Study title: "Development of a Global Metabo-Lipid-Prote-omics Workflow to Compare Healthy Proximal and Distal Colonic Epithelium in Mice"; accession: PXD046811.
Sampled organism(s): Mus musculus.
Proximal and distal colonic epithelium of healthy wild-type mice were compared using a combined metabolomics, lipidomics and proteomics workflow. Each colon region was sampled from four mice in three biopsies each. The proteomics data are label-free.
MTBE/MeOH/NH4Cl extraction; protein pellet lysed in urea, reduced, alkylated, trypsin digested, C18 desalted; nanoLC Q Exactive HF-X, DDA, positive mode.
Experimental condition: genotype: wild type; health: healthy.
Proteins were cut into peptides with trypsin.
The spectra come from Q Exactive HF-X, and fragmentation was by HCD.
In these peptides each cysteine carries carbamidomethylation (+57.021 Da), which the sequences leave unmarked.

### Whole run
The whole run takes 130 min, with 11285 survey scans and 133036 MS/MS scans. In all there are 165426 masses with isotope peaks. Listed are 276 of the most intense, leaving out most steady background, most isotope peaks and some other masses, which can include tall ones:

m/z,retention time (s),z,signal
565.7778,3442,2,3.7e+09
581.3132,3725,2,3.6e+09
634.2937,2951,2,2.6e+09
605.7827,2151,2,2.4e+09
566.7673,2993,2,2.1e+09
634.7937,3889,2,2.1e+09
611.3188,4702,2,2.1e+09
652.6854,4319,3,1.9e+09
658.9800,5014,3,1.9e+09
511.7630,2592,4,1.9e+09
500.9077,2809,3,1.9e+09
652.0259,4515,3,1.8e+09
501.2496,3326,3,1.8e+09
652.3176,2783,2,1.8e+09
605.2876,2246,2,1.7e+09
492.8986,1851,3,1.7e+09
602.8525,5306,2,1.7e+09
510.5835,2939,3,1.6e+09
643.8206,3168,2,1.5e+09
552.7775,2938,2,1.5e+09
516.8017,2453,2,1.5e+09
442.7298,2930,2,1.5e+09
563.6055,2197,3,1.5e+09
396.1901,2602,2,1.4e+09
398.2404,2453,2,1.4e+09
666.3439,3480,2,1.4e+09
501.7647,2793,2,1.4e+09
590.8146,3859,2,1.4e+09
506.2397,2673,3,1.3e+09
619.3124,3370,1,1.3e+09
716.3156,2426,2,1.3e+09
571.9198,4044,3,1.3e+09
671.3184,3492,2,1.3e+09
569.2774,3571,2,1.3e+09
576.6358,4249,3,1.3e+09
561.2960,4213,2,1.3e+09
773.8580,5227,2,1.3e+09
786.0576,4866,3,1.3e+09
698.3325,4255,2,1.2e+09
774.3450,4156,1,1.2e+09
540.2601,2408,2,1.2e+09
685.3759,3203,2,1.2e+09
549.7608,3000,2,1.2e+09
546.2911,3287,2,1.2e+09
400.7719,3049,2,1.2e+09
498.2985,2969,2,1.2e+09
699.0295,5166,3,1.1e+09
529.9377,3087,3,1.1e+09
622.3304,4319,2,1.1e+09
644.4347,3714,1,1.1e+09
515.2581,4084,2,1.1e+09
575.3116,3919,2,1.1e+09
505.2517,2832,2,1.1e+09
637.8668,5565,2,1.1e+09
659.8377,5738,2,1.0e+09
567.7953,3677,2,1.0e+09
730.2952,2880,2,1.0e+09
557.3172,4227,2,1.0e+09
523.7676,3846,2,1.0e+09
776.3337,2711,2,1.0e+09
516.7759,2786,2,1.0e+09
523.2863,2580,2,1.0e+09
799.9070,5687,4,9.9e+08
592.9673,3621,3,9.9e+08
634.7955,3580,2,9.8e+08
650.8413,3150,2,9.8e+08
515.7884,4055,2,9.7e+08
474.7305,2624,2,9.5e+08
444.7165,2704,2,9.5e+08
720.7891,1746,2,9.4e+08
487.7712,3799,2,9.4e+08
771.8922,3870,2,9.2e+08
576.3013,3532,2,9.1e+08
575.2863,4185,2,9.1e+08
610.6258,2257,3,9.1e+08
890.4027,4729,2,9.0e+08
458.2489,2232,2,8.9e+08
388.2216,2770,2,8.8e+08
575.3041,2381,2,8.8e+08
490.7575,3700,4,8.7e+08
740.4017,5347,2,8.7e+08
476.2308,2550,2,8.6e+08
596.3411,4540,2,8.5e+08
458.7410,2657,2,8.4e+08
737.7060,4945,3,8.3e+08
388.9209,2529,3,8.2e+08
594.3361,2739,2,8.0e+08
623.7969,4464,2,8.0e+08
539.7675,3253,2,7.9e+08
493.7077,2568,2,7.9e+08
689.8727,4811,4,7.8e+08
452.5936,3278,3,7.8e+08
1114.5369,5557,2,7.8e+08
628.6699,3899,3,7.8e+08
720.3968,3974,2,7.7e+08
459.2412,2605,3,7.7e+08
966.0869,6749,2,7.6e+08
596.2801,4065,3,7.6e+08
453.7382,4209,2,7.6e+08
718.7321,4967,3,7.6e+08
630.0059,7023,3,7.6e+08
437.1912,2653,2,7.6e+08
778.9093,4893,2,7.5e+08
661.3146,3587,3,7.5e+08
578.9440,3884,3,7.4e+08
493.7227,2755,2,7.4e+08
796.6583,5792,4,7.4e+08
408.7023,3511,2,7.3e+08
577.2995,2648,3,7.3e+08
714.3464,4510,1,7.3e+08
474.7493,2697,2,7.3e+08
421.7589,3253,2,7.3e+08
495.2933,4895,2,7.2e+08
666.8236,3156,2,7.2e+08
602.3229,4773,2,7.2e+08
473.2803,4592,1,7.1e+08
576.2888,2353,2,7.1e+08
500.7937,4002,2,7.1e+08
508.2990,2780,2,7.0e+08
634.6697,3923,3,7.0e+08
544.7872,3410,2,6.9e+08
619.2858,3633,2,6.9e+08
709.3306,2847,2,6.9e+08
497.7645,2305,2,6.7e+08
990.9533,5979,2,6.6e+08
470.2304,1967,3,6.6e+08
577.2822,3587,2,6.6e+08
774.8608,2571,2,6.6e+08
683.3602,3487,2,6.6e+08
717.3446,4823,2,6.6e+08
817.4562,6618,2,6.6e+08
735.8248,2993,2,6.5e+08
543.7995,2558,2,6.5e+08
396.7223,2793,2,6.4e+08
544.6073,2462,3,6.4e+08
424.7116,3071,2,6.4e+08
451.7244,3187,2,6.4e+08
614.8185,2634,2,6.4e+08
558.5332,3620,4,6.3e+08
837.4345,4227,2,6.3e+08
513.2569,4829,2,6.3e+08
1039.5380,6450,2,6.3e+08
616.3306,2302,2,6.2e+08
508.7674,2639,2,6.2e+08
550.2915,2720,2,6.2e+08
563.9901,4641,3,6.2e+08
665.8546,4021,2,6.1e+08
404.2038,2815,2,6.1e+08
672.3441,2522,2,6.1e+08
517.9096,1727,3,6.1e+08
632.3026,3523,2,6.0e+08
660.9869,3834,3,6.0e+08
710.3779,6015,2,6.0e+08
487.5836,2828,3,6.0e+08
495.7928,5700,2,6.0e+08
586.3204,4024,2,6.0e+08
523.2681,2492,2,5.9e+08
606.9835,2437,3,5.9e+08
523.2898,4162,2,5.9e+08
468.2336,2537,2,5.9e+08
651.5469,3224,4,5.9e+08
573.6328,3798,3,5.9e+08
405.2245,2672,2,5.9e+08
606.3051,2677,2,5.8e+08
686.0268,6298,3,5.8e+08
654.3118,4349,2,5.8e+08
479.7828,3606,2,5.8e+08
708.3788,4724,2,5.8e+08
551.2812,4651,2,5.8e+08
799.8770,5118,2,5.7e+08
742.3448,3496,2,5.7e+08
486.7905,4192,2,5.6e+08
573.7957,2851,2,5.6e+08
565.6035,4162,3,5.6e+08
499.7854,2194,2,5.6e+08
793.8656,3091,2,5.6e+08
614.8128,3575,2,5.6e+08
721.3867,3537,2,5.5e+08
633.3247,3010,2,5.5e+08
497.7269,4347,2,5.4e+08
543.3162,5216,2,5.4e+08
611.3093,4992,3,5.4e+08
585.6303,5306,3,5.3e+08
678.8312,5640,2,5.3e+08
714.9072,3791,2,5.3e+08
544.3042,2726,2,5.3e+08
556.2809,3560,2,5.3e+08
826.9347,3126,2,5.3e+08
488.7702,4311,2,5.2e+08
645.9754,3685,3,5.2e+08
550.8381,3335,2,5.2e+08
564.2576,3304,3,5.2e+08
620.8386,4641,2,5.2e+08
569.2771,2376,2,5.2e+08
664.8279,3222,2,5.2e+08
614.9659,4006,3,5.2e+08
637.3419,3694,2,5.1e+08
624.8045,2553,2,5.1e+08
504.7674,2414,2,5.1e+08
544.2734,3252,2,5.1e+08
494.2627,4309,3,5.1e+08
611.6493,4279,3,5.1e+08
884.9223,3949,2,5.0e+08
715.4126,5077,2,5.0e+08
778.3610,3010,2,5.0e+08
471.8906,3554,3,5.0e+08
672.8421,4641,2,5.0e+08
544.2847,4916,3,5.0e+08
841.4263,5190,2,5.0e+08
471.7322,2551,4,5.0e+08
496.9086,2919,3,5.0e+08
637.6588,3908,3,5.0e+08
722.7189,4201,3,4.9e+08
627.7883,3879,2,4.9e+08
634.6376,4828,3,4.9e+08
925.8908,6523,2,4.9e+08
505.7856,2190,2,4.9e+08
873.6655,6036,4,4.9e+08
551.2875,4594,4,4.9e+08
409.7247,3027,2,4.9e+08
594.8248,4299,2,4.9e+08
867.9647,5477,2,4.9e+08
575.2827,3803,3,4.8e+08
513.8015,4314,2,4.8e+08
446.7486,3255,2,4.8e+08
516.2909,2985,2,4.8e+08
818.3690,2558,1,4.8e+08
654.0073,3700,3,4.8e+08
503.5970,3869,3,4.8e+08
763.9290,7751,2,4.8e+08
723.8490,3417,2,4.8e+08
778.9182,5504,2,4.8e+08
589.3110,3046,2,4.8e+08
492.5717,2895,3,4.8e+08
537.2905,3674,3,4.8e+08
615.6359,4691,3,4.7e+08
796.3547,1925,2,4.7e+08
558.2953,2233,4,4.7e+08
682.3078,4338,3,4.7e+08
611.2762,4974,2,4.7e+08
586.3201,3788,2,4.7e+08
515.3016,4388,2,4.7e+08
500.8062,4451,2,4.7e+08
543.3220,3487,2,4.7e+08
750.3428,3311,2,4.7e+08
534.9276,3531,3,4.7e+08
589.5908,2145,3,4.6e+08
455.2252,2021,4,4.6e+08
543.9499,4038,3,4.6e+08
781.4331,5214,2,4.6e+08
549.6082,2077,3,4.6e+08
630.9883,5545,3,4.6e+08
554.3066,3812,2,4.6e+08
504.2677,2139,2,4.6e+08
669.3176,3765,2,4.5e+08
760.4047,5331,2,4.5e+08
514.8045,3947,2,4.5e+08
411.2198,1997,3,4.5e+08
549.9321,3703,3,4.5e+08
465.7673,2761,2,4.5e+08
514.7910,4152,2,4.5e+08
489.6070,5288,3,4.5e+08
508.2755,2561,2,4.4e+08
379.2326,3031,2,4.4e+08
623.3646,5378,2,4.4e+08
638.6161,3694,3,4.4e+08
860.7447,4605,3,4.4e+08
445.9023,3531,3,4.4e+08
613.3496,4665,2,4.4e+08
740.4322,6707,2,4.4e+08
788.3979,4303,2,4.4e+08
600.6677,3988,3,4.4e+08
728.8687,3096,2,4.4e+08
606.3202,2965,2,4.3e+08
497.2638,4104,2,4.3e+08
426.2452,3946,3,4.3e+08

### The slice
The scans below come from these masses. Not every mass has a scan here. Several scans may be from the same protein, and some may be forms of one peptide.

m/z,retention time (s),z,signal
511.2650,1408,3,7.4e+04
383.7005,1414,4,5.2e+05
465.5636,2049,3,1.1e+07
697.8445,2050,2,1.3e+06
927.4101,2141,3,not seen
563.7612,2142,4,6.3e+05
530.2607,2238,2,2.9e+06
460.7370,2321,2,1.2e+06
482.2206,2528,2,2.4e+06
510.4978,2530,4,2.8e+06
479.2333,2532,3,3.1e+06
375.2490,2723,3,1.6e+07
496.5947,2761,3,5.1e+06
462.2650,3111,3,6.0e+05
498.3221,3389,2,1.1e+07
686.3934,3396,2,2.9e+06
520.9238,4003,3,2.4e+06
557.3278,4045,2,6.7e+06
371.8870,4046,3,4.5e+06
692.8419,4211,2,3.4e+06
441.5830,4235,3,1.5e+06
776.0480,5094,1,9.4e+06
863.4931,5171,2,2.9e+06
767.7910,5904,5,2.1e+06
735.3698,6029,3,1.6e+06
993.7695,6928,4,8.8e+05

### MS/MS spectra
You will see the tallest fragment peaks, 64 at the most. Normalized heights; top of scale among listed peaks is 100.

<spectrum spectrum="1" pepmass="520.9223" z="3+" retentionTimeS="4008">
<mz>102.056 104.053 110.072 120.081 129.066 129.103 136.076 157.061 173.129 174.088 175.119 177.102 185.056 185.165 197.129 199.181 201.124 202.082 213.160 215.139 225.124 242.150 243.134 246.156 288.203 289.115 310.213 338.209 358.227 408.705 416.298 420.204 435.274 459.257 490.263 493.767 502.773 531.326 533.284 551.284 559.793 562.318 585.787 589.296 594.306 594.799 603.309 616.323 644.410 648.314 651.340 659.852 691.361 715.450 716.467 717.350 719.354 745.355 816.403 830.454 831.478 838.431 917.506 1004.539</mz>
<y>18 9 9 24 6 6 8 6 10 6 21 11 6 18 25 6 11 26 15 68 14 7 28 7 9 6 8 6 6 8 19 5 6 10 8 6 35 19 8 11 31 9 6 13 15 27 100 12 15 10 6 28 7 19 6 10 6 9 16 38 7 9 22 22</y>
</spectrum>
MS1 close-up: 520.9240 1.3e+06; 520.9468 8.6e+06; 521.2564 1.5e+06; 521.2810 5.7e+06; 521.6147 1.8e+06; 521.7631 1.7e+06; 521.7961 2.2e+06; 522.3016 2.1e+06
Sequences that fit:
- KELNMEPADLMNR | good
Protein: cGMP-specific 3',5'-cyclic phosphodiesterase (Pde5a, Q8CG03)
Marked peaks: y1 at 175.12, y3 at 420.20, y4 at 533.28, y5 at 648.31, y6 at 719.35, y7 at 816.40, y7 2+ at 408.71, b6 at 745.36, imm. E at 102.06, imm. M at 104.05

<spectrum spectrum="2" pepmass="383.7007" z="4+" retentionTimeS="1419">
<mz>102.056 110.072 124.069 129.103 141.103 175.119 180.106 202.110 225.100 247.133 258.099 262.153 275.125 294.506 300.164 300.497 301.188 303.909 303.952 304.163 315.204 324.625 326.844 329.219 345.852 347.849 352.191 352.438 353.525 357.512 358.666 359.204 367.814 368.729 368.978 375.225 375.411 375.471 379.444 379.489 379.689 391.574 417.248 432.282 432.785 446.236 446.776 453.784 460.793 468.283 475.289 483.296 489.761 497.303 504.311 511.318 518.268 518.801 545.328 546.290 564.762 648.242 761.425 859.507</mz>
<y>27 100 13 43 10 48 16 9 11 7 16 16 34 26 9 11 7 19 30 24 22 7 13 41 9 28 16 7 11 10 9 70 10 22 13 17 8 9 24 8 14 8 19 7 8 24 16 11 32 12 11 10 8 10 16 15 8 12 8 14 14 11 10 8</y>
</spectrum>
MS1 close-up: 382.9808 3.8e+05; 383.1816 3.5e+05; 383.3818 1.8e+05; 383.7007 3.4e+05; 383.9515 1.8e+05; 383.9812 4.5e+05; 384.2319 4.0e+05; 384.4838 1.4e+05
Sequences that fit:
- KFKGDRPPCSPSR | good
Protein: Polypyrimidine tract-binding protein 3 (Ptbp3, Q8BHD7)
Marked peaks: y1 at 175.12, y2 at 262.15, y3 at 359.20, y3 2+ at 180.11, y4 at 446.24, y10 2+ at 564.76, precursor-NH3 4+ at 379.44

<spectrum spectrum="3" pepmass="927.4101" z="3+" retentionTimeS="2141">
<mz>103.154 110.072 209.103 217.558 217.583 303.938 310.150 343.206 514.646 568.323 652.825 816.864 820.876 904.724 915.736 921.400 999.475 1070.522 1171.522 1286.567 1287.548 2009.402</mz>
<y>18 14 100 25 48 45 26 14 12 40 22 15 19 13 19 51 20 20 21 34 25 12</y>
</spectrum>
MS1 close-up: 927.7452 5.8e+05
Sequences that fit:
- AHTESCSCSLQQSPHADNTTPGAPAR | good
Protein: cGMP-specific 3',5'-cyclic phosphodiesterase (Pde5a, Q8CG03)
Marked peaks: y3 at 343.21, y6 at 568.32, y10 at 999.48, y11 at 1070.52, y13 2+ at 652.83, y22 2+ at 1171.52, y24 2+ at 1286.57, b2 at 209.10, b3 at 310.15, precursor-H2O 3+ at 921.40, imm. H at 110.07

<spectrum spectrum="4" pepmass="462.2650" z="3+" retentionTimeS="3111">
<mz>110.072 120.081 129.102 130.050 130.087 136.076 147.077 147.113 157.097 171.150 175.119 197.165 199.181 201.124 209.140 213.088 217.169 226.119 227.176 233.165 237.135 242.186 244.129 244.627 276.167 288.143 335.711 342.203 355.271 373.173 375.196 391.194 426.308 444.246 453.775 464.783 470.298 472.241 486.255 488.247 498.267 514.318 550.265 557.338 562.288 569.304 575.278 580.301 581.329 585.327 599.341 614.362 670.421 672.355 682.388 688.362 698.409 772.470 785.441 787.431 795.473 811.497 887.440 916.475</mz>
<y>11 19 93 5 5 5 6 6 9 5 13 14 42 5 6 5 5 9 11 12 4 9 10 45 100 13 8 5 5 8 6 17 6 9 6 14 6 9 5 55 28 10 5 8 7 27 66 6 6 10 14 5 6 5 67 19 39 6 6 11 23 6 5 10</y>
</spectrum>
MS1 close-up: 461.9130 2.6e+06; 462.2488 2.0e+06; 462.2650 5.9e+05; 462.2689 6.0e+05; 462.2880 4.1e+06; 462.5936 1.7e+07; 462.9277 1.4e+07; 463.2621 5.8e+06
Sequences that fit:
- EEVVGVAQAINKK | good
Protein: cGMP-specific 3',5'-cyclic phosphodiesterase (Pde5a, Q8CG03)
Marked peaks: y1 at 147.11, y7 at 772.47, y9 2+ at 464.78, y10 2+ at 514.32, y1-H2O at 129.10, y1-NH3 at 130.09
Apparently also in the isolation window: LIDKEVISPDTR (3+, m/z 462.60): y1 at 175.12, b2 at 227.18, y2 at 276.17, b3 at 342.20, y3 at 391.19, b4 at 470.30, y4 at 488.25, y5 at 575.28, b5 at 599.34, y6 at 688.36, b6 at 698.41, y7 at 787.43, b7 at 811.50, y8 at 916.48

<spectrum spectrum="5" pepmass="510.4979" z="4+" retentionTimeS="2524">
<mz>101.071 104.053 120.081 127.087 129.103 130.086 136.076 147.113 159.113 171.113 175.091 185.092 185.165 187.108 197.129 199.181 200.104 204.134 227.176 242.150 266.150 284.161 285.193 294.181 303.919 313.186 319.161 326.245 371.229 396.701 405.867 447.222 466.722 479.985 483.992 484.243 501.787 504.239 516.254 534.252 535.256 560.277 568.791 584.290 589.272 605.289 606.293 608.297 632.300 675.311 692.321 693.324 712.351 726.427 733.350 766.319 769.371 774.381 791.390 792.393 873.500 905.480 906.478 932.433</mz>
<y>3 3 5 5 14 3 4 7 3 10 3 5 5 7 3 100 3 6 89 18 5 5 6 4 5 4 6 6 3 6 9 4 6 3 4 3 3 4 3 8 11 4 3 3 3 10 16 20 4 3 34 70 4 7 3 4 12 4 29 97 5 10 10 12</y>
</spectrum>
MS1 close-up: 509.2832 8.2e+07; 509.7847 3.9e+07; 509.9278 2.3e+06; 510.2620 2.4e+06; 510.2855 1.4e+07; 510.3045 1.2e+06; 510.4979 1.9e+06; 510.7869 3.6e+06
Sequences that fit:
- IGDTASFEVSVEARSCPGR with an M+1 precursor | speculative
- AETLM(+15.99)FSEHAVISMRDGK with an M+1 precursor | speculative
Protein: Integrin beta-5 (Itgb5, O70309), if the peptide is right
Marked peaks (first sequence): y8 at 932.43, y8 2+ at 466.72, y9 2+ at 516.25, b2 at 171.11, b7 at 692.32, imm. F at 120.08, b7 13C at 693.32

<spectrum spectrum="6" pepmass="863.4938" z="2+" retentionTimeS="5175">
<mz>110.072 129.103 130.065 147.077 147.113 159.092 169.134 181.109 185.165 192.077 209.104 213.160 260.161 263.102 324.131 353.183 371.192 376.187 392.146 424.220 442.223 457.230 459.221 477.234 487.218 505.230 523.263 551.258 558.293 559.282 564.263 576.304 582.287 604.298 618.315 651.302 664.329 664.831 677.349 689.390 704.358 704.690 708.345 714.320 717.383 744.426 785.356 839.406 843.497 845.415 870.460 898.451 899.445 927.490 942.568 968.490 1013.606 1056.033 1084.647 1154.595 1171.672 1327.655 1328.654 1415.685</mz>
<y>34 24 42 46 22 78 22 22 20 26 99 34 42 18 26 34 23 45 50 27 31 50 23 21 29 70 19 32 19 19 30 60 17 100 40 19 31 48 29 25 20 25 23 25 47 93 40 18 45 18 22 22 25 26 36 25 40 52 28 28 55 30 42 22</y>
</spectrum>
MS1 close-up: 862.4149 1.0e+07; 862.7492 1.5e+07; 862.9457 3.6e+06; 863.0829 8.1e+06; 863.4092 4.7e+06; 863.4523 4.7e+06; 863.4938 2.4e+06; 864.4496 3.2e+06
Sequences that fit:
- ELQALSAAVVPSAQTLK | firm
Protein: cGMP-specific 3',5'-cyclic phosphodiesterase (Pde5a, Q8CG03)
Marked peaks: y1 at 147.11, y7 at 744.43, y8 at 843.50, y9 at 942.57, y10 at 1013.61, y11 at 1084.65, y12 at 1171.67, b3 at 371.19, y1-H2O at 129.10, b3-H2O at 353.18, b4-H2O at 424.22
Apparently also in the isolation window: AHDGGIYAISWSPDSTHLLSASGDK (3+, m/z 862.42): b2 at 209.10, b3 at 324.13, y5 at 477.23, b6 at 551.26, y6 at 564.26, y7 at 677.35, b7 at 714.32, b8 at 785.36, b9 at 898.45, y9 at 927.49, y13 at 1327.66

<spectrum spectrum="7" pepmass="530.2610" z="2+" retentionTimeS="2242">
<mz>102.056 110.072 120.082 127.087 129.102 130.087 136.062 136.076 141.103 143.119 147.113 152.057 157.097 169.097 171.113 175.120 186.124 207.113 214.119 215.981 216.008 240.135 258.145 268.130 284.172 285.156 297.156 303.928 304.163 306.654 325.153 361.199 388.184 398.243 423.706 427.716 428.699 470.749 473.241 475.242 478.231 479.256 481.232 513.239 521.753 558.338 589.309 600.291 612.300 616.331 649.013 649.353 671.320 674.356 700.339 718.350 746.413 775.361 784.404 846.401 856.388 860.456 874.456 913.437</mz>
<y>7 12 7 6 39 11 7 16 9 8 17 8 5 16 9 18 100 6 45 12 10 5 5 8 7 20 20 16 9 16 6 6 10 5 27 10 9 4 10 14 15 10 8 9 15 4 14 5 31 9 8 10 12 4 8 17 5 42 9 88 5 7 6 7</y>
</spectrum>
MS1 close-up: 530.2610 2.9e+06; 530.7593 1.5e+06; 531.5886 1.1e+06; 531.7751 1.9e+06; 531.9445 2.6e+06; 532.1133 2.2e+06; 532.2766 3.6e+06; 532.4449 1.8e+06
Sequences that fit:
- NVAYHNWR | firm
Protein: cGMP-specific 3',5'-cyclic phosphodiesterase (Pde5a, Q8CG03)
Marked peaks: y1 at 175.12, y2 at 361.20, y3 at 475.24, y4 at 612.30, y4 2+ at 306.65, y5 at 775.36, y5 2+ at 388.18, y6 at 846.40, y6 2+ at 423.71, y7 2+ at 473.24, b2 at 214.12, b3 at 285.16, b3-NH3 at 268.13, a2 at 186.12, precursor-NH3 2+ at 521.75, int. VA-CO at 143.12, int. VA at 171.11, imm. H at 110.07, imm. Y at 136.08

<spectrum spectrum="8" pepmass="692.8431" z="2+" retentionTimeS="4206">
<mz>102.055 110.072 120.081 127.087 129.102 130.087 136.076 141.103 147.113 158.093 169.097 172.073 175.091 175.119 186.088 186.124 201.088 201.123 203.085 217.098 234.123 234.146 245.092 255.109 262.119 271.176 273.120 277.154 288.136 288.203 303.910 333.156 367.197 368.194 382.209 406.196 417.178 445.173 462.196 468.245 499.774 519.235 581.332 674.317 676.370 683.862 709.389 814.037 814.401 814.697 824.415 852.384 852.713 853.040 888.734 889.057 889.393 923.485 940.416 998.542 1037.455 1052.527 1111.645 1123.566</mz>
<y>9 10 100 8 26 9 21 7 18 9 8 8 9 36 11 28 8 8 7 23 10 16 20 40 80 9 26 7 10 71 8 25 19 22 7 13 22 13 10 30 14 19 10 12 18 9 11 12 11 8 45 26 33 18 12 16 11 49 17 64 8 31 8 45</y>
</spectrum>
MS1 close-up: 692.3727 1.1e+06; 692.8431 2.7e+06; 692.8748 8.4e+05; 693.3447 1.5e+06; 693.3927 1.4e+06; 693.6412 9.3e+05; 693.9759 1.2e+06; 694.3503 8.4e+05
Sequences that fit:
- FNAEVDQITGYK | firm
Protein: cGMP-specific 3',5'-cyclic phosphodiesterase (Pde5a, Q8CG03)
Marked peaks: y1 at 147.11, y3 at 367.20, y4 at 468.25, y5 at 581.33, y6 at 709.39, y7 at 824.42, y8 at 923.49, y9 at 1052.53, y10 at 1123.57, b2 at 262.12, b3 at 333.16, b4 at 462.20, y1-H2O at 129.10, y1-NH3 at 130.09, b2-NH3 at 245.09, b4-NH3 at 445.17, a2 at 234.12, int. NA-CO at 158.09, int. NA at 186.09, int. AE at 201.09, imm. E at 102.06, imm. F at 120.08, imm. Y at 136.08

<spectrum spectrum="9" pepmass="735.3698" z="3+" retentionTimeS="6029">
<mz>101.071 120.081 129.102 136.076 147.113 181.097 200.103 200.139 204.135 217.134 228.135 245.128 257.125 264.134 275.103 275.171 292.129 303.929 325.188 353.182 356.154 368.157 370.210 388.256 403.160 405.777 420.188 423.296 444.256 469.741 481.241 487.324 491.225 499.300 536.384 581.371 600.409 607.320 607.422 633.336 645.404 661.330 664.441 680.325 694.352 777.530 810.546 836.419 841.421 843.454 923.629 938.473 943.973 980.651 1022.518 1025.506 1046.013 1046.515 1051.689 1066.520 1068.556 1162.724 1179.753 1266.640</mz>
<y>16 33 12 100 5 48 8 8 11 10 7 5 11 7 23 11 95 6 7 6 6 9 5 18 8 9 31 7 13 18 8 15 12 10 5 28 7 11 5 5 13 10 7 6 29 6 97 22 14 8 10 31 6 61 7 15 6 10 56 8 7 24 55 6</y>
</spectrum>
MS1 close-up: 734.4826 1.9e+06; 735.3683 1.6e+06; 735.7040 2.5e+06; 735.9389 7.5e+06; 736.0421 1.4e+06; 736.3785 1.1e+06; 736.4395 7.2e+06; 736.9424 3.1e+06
Sequences that fit:
- LGFGSFVDKDISPFSYTAPR | good
Protein: Integrin beta-5 (Itgb5, O70309)
Marked peaks: y4 at 444.26, y5 at 607.32, y6 at 694.35, y7 at 841.42, y8 at 938.47, y8 2+ at 469.74, y9 at 1025.51, y17 2+ at 943.97, y19 2+ at 1046.01, b10 at 1066.52, b12 at 1266.64, imm. F at 120.08, imm. Y at 136.08, y19 2+ 13C at 1046.52
Apparently also in the isolation window: YQQAGLPLIVLAGK (2+, m/z 735.94): y1 at 147.11, y2 at 204.14, y3 at 275.17, b2 at 292.13, y4 at 388.26, b3 at 420.19, y5 at 487.32, b4 at 491.23, y6 at 600.41, b6 at 661.33, y8 at 810.55, y9 at 923.63, y10 at 980.65, y11 at 1051.69, y12 at 1179.75

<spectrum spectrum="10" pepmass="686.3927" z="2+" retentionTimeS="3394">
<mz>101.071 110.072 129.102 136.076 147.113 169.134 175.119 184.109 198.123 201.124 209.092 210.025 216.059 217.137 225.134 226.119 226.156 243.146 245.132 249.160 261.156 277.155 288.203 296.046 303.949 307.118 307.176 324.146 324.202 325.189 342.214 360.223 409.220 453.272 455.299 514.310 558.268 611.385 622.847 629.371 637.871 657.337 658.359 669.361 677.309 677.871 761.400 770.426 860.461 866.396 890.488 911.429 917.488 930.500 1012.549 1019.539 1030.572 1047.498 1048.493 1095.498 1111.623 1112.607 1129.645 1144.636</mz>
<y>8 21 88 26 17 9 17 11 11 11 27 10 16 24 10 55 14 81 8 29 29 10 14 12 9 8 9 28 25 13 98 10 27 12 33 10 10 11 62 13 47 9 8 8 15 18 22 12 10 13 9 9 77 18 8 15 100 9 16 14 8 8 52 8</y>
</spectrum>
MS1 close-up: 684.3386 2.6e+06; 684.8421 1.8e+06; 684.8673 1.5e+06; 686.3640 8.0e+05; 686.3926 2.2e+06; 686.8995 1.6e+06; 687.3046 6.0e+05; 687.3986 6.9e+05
Sequences that fit:
- NKVIGVCQLVNK | firm
Protein: cGMP-specific 3',5'-cyclic phosphodiesterase (Pde5a, Q8CG03)
Marked peaks: y1 at 147.11, y2 at 261.16, y3 at 360.22, y6 at 761.40, y7 at 860.46, y8 at 917.49, y9 at 1030.57, y10 at 1129.65, y11 2+ at 629.37, b2 at 243.15, b3 at 342.21, b4 at 455.30, b6 at 611.39, b9 at 1012.55, b10 at 1111.62, y1-H2O at 129.10, y10-NH3 at 1112.61, b2-H2O at 225.13, b2-NH3 at 226.12, b3-H2O at 324.20, b3-NH3 at 325.19, precursor-NH3 2+ at 677.87, imm. Q at 101.07

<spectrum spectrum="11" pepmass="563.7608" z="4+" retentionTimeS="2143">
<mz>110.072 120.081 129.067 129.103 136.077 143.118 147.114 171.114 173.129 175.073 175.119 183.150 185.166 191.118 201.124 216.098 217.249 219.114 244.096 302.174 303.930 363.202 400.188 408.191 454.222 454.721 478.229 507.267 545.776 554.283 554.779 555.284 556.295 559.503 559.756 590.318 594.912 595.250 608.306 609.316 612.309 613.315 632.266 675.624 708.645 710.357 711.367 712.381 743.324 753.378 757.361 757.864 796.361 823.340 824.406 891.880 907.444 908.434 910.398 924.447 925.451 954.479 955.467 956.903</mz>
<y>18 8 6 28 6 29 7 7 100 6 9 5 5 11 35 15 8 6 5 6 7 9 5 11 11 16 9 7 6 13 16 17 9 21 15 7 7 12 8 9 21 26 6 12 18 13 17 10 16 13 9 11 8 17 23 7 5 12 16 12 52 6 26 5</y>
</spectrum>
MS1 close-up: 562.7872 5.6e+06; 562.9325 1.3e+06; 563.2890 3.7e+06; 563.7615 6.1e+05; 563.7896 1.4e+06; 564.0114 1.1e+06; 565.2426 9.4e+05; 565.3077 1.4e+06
Sequences that fit:
- KVIEHCSNFREENMDTSR | good
Protein: Protein zer-1 homolog (Zer1, Q80ZJ6)
Marked peaks: y1 at 175.12, y3 at 363.20, y4 at 478.23, y12 2+ at 743.32, y13 2+ at 823.34, y14 2+ at 891.88, y14 3+ at 594.91, y16 3+ at 675.62, y17 3+ at 708.65, precursor-NH3 4+ at 559.50, imm. H at 110.07, imm. F at 120.08, precursor-NH3 4+ 13C at 559.76, y14 3+ 13C at 595.25
Apparently also in the isolation window: SITNTTVCTK (2+, m/z 562.79): y1 at 147.11, b2 at 201.12, b3 at 302.17, y3 at 408.19, y5 at 608.31, y8 at 924.45

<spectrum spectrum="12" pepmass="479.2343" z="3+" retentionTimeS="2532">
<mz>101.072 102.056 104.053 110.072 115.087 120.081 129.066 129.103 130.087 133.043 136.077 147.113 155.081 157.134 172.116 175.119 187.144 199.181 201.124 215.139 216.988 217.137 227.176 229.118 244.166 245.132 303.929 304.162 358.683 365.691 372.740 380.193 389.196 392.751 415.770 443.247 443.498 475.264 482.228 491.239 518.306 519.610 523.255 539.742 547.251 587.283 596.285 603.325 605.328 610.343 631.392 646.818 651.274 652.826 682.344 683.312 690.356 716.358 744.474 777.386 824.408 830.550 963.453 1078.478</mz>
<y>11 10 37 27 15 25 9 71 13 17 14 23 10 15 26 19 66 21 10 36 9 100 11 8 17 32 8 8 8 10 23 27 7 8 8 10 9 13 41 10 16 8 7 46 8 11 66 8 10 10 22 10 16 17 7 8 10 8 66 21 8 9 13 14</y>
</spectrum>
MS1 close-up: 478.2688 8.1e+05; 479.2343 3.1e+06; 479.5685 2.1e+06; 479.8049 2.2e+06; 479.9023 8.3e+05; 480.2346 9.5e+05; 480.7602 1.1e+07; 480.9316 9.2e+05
Sequences that fit:
- MLLN(+0.98)GESSQGKRD | firm
Protein: cGMP-specific 3',5'-cyclic phosphodiesterase (Pde5a, Q8CG03)
Marked peaks: y4 at 475.26, y5 at 603.33, y6 at 690.36, y7 at 777.39, y7 2+ at 389.20, y9 at 963.45, y9 2+ at 482.23, y10 at 1078.48, y10 2+ at 539.74, y11 2+ at 596.29, y12 2+ at 652.83, b2 at 245.13, y7-H2O 2+ at 380.19, y11-H2O 2+ at 587.28, a2 at 217.14, imm. Q at 101.07, imm. E at 102.06, imm. M at 104.05

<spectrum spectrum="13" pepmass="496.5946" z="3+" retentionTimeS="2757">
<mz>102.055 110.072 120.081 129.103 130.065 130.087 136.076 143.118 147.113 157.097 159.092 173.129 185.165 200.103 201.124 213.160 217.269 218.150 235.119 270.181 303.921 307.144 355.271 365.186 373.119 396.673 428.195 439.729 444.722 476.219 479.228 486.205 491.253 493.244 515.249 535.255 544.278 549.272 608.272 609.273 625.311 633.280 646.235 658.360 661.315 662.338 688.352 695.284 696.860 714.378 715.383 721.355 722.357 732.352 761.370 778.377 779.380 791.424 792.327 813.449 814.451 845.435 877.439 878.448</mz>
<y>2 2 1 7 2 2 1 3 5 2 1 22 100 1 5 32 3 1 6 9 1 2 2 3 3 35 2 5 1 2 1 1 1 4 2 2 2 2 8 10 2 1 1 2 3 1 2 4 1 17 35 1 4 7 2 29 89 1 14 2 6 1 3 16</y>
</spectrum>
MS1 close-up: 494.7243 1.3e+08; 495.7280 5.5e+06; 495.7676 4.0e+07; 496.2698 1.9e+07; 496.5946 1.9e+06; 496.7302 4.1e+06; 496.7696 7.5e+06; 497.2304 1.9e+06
Sequences that fit:
- QKWQALAEQQEK with an M+1 precursor | fair
Protein: cGMP-specific 3',5'-cyclic phosphodiesterase (Pde5a, Q8CG03), if the peptide is right
Marked peaks: y1 at 147.11, y5 at 661.32, y6 at 732.35, y7 at 845.44, y1-H2O at 129.10, y1-NH3 at 130.09, y4-NH3 at 515.25, b5-NH3 at 625.31, imm. E at 102.06, imm. W at 159.09

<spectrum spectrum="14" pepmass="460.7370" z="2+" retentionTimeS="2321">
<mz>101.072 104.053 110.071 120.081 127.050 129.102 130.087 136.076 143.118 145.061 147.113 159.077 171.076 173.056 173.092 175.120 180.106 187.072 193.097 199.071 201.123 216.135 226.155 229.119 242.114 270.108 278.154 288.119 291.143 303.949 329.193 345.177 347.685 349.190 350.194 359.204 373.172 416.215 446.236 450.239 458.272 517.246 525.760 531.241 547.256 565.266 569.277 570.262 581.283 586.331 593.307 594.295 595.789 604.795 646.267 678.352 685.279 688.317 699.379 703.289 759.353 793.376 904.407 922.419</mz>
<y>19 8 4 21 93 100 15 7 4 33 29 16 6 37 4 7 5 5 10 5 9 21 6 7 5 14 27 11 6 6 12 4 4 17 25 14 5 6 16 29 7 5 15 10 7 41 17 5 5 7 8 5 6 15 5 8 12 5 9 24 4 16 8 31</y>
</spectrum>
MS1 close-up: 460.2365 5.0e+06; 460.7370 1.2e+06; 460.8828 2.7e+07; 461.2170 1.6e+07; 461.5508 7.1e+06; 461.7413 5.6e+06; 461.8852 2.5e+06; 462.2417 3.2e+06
Sequences that fit: unknown
Seems to contain ions of: GDASKEDIDTAMK (3+, m/z 460.88): y1 at 147.11, b2 at 173.06, y2 at 278.15, y3 at 349.19, y4 at 450.24, y5 at 565.27, y6 at 678.35, b7 at 703.29, y7 at 793.38, y8 at 922.42

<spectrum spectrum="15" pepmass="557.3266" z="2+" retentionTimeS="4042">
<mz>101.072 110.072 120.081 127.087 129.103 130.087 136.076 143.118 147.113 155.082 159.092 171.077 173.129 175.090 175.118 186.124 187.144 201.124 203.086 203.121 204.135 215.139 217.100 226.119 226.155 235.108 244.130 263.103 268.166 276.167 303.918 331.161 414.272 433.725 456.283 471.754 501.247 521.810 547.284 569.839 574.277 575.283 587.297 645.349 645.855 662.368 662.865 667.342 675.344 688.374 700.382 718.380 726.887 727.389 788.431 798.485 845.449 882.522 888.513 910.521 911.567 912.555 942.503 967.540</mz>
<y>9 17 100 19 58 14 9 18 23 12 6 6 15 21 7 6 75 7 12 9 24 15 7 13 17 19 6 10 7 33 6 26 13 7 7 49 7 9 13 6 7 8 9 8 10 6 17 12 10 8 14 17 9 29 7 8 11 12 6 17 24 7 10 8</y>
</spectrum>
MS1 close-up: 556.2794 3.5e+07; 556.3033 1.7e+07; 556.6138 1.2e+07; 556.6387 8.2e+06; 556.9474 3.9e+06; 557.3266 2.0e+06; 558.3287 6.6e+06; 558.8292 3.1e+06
Sequences that fit:
- AMLDRIPLGK | firm
Protein: L-xylulose reductase (Dcxr, Q91X52)
Marked peaks: y1 at 147.11, y2 at 204.14, y4 at 414.27, y7 at 798.49, y8 at 911.57, y8 2+ at 456.28, y9 2+ at 521.81, b2 at 203.09, b5 at 587.30, b6 at 700.38, b8 at 910.52, b9 at 967.54, y1-H2O at 129.10, y1-NH3 at 130.09, y2-H2O at 186.12, a2 at 175.09, a8 at 882.52, int. PLG at 268.17

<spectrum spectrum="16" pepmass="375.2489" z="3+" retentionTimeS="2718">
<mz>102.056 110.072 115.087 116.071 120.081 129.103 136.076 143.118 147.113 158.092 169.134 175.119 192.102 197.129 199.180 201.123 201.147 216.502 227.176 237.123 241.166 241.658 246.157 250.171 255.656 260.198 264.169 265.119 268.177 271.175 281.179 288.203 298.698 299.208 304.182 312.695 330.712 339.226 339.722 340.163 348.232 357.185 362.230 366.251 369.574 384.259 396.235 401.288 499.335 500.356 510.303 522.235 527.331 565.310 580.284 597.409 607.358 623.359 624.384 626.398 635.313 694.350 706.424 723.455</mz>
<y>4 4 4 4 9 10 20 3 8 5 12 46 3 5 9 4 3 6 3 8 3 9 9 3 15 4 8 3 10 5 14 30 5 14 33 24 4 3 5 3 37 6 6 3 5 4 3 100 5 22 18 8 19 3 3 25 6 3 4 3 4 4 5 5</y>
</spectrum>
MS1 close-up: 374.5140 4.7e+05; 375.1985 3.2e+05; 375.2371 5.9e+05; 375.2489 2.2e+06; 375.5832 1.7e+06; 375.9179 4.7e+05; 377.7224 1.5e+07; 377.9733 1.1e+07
Sequences that fit:
- KRIEPVLIR | firm
Protein: Serine protease inhibitor Kazal-type 1 (Spink1, P09036)
Marked peaks: y1 at 175.12, y2 at 288.20, y3 at 401.29, y3 2+ at 201.15, y4 at 500.36, y5 at 597.41, y5 2+ at 299.21, b4 at 527.33, b4 2+ at 264.17, b5 at 624.38, b5 2+ at 312.70, b6 at 723.46, b6 2+ at 362.23, y1-NH3 at 158.09, y2-NH3 at 271.18, y3-NH3 at 384.26, b2-NH3 at 268.18, b4-NH3 at 510.30, b4-NH3 2+ at 255.66, b5-NH3 at 607.36, b5-NH3 2+ at 304.18, b6-NH3 at 706.42, a4 at 499.34, precursor-NH3 3+ at 369.57, int. PV-CO at 169.13, int. PV at 197.13, int. LI-CO at 199.18, int. LI at 227.18, imm. E at 102.06

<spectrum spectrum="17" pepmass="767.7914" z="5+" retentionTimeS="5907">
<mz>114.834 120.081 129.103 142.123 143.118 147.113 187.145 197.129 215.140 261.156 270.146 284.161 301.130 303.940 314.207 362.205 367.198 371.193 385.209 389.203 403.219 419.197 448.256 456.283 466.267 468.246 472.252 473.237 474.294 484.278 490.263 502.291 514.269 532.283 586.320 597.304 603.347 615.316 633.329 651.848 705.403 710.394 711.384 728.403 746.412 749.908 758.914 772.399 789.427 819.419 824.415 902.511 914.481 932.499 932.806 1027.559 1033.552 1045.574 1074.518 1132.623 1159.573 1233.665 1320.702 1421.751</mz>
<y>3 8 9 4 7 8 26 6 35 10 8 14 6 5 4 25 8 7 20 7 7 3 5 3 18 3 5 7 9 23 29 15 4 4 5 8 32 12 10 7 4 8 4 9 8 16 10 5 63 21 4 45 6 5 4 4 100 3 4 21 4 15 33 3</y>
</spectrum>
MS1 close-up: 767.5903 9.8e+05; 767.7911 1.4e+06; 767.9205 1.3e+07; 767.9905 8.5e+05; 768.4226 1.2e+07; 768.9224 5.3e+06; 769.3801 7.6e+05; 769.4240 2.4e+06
Sequences that fit:
- GIVGHVAAFGEPLNIKDAYEDPRFNAEVDQITGYK with an M+1 precursor | tentative
Protein: cGMP-specific 3',5'-cyclic phosphodiesterase (Pde5a, Q8CG03), if the peptide is right
Marked peaks: y1 at 147.11, y3 at 367.20, y4 at 468.25, y7 at 824.42, y13 3+ at 514.27, y14 2+ at 819.42, y24 3+ at 932.81, b8 at 705.40, y1-H2O at 129.10, a2 at 143.12, imm. F at 120.08

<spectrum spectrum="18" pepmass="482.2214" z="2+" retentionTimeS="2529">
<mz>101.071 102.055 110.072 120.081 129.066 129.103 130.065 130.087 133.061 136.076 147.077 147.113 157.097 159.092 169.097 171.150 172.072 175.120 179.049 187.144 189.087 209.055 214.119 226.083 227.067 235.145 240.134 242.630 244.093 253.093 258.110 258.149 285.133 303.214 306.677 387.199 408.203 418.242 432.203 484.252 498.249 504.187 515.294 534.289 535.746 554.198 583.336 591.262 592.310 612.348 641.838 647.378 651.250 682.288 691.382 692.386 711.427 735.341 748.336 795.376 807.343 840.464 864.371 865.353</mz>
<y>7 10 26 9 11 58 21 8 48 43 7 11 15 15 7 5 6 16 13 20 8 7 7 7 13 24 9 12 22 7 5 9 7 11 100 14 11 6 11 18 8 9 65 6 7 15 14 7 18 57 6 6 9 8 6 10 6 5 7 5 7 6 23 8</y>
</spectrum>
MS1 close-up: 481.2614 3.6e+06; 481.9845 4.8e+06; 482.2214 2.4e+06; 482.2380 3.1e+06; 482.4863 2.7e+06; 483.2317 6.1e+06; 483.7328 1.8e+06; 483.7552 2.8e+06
Sequences that fit:
- VGGVFHSTC | firm
Protein: Mth938 domain-containing protein (Aamdc, Q8R0P4)
Marked peaks: y1 at 179.05, y4 at 504.19, y5 at 651.25, y7 at 807.34, y8 at 864.37, b2 at 157.10, b3 at 214.12, a2 at 129.10, imm. H at 110.07, imm. F at 120.08

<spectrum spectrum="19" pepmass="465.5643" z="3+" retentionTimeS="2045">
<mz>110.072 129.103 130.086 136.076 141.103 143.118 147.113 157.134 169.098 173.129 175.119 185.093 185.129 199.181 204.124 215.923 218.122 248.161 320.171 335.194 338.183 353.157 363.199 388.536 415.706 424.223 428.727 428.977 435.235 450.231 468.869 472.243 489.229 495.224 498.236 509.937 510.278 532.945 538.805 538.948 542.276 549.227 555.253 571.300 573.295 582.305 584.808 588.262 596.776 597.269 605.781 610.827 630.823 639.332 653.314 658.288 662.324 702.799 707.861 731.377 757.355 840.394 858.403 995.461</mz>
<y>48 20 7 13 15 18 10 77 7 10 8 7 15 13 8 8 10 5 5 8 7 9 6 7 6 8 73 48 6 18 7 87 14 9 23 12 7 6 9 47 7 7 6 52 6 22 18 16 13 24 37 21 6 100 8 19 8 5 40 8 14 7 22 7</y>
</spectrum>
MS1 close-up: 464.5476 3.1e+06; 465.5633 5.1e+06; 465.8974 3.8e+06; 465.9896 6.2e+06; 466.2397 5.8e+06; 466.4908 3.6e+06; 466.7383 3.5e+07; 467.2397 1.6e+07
Sequences that fit:
- ALTNHTVYCSTK | firm
Protein: L-xylulose reductase (Dcxr, Q91X52)
Marked peaks: y1 at 147.11, y2 at 248.16, y3 at 335.19, y4 at 495.22, y5 at 658.29, y6 at 757.36, y7 at 858.40, y8 at 995.46, y8 2+ at 498.24, y9 2+ at 555.25, y10 2+ at 605.78, y11 2+ at 662.32, b2 at 185.13, y1-H2O at 129.10, y1-NH3 at 130.09, y7-H2O at 840.39, y8-H2O 2+ at 489.23, y10-H2O 2+ at 596.78, y10-NH3 2+ at 597.27, y11-H2O 2+ at 653.31, a2 at 157.13, int. HTV-H2O at 320.17, int. HTV at 338.18, int. TNH at 353.16, imm. H at 110.07, imm. Y at 136.08

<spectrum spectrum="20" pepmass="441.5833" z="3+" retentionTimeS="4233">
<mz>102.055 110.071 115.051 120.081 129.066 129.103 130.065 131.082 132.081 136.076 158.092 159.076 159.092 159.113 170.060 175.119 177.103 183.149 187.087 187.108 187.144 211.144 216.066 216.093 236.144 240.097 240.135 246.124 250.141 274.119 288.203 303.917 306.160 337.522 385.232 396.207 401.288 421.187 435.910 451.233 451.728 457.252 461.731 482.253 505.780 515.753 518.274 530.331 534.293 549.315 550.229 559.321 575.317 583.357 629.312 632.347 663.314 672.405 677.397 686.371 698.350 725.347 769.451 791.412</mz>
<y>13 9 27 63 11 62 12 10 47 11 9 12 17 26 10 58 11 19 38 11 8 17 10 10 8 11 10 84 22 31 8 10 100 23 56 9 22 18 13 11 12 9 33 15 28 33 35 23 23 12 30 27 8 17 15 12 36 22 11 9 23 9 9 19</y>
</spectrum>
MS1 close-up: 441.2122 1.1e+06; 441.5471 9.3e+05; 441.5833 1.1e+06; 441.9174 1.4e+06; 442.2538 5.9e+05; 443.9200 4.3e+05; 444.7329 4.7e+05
Sequences that fit:
- RRGEFFELIR | firm
Protein: cGMP-specific 3',5'-cyclic phosphodiesterase (Pde5a, Q8CG03)
Marked peaks: y1 at 175.12, y2 at 288.20, y3 at 401.29, y4 at 530.33, y5 at 677.40, b4 2+ at 250.14, b7 2+ at 461.73, b8 2+ at 518.27, y1-NH3 at 158.09, b4-NH3 at 482.25, b5-NH3 at 629.31, precursor-NH3 3+ at 435.91, imm. E at 102.06, imm. F at 120.08
Apparently also in the isolation window: SWEQKLEDMR (3+, m/z 441.21): b2 at 274.12, y2 at 306.16, y3 at 421.19, y4 at 550.23, y5 at 663.31, y6 at 791.41

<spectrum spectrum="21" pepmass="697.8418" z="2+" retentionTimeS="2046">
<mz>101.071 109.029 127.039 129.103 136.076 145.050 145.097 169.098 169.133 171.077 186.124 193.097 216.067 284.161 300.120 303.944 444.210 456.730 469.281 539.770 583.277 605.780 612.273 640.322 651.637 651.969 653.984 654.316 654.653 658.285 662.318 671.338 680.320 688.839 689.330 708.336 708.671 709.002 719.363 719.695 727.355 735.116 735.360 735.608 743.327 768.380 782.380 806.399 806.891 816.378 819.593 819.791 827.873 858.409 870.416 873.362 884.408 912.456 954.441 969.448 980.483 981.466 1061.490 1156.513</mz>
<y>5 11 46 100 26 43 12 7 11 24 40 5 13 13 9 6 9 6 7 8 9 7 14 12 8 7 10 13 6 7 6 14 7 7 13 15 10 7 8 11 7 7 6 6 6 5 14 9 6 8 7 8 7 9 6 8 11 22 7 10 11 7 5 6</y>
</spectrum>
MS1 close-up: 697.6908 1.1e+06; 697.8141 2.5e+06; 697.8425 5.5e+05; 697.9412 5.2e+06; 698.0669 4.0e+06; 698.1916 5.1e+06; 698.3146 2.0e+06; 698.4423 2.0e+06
Same neutral mass as scan 19, at another charge and at about the same time. Shared peaks include scan 19's y5, y7, y10 2+ and y11 2+.
Sequences that fit:
- ALTNHTVYCSTK | good
Protein: L-xylulose reductase (Dcxr, Q91X52)
Marked peaks: y5 at 658.29, y7 at 858.41, y10 2+ at 605.78, y11 2+ at 662.32, y1-H2O at 129.10, precursor-H2O 2+ at 688.84, precursor-NH3 2+ at 689.33, imm. Y at 136.08

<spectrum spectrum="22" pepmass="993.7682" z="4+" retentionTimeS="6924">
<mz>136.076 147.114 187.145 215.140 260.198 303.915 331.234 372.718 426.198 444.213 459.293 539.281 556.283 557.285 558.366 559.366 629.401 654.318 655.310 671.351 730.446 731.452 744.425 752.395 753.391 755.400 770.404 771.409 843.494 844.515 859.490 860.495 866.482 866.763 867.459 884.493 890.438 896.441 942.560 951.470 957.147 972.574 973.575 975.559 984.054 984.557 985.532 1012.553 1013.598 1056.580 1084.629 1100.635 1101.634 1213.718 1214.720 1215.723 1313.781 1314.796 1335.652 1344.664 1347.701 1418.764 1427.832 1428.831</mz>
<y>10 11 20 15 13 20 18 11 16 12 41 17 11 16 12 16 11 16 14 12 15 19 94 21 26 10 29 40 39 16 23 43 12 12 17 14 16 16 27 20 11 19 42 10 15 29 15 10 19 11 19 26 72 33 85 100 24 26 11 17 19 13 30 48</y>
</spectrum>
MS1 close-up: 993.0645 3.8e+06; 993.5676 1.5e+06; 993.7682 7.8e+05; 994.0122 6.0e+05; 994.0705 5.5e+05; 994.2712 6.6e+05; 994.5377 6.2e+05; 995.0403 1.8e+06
Sequences that fit:
- QMVTLEVLSYHASAAEEETRELQALSAAVVPSAQTLK with an M+1 precursor | fair
- Q(+0.98)MVTLEVLSYHASAAEEETRELQALSAAVVPSAQTLK | speculative
Protein: cGMP-specific 3',5'-cyclic phosphodiesterase (Pde5a, Q8CG03)
Marked peaks (first sequence): y1 at 147.11, y2 at 260.20, y7 at 744.43, y7 2+ at 372.72, y8 at 843.49, y9 at 942.56, y10 at 1013.60, y11 at 1084.63, y20 2+ at 1056.58, b24 3+ at 896.44, b5-NH3 at 556.28, b24-NH3 2+ at 1335.65, imm. Y at 136.08, b5-NH3 13C at 557.29

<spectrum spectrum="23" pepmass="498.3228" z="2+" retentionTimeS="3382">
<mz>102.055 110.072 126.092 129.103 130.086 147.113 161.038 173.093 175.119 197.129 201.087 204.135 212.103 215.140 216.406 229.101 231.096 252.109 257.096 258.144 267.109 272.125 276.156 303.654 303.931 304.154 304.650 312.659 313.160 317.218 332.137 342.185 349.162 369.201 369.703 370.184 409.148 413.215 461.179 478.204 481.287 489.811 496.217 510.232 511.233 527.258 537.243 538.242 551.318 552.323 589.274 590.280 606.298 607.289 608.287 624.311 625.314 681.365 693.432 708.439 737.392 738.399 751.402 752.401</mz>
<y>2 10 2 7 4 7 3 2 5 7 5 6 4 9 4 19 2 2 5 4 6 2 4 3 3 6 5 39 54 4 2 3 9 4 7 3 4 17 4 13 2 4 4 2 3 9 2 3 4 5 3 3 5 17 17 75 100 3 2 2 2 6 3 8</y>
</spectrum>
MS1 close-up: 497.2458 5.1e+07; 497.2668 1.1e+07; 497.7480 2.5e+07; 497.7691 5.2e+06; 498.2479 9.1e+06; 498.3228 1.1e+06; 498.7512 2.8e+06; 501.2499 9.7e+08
Sequences that fit:
- RIEPVLIR | good
Protein: Serine protease inhibitor Kazal-type 1 (Spink1, P09036)
Marked peaks: y1 at 175.12, b6 at 708.44, precursor-NH3 2+ at 489.81, imm. E at 102.06

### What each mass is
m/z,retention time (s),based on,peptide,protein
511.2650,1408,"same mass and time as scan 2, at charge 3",KFKGDRPPCSPSR,Ptbp3
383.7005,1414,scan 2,KFKGDRPPCSPSR,Ptbp3
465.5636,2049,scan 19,ALTNHTVYCSTK,Dcxr
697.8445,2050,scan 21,ALTNHTVYCSTK,Dcxr
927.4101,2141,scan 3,AHTESCSCSLQQSPHADNTTPGAPAR,Pde5a
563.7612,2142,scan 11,KVIEHCSNFREENMDTSR,Zer1
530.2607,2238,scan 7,NVAYHNWR,Pde5a
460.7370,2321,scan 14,not assigned,-
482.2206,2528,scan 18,VGGVFHSTC,Aamdc
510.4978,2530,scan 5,IGDTASFEVSVEARSCPGR with an M+1 precursor (only a guess),"Itgb5, if the peptide is right"
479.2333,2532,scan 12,MLLN(+0.98)GESSQGKRD,Pde5a
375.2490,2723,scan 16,KRIEPVLIR,Spink1
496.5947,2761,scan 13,QKWQALAEQQEK with an M+1 precursor (uncertain),"Pde5a, if the peptide is right"
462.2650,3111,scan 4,EEVVGVAQAINKK,Pde5a
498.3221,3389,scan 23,RIEPVLIR,Spink1
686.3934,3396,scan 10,NKVIGVCQLVNK,Pde5a
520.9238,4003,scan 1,KELNMEPADLMNR,Pde5a
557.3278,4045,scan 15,AMLDRIPLGK,Dcxr
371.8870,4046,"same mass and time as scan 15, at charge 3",AMLDRIPLGK,Dcxr
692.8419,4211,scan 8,FNAEVDQITGYK,Pde5a
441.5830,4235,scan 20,RRGEFFELIR,Pde5a
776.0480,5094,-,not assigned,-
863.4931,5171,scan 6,ELQALSAAVVPSAQTLK,Pde5a
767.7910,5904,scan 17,GIVGHVAAFGEPLNIKDAYEDPRFNAEVDQITGYK with an M+1 precursor (uncertain),"Pde5a, if the peptide is right"
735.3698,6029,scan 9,LGFGSFVDKDISPFSYTAPR,Itgb5
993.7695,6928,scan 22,QMVTLEVLSYHASAAEEETRELQALSAAVVPSAQTLK with an M+1 precursor (uncertain),Pde5a

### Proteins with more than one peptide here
- Scans 1, 3, 4, 6, 7, 8, 10, 12, 20 and 22: 10 peptides of cGMP-specific 3',5'-cyclic phosphodiesterase (Pde5a, Q8CG03). These scans cover residues 64-89, 241-252, 266-278, 452-463, 509-545, 599-606, 721-730, 785-797 and 853-865 of its 865 residues. Scans 13 and 17 may belong here too.
- Scans 15, 19 and 21: 2 peptides of L-xylulose reductase (Dcxr, Q91X52). These scans cover residues 142-153 and 199-208 of its 244 residues.
- Scans 16 and 23: 2 peptides of Serine protease inhibitor Kazal-type 1 (Spink1, P09036). These scans cover residues 67-75 of its 80 residues.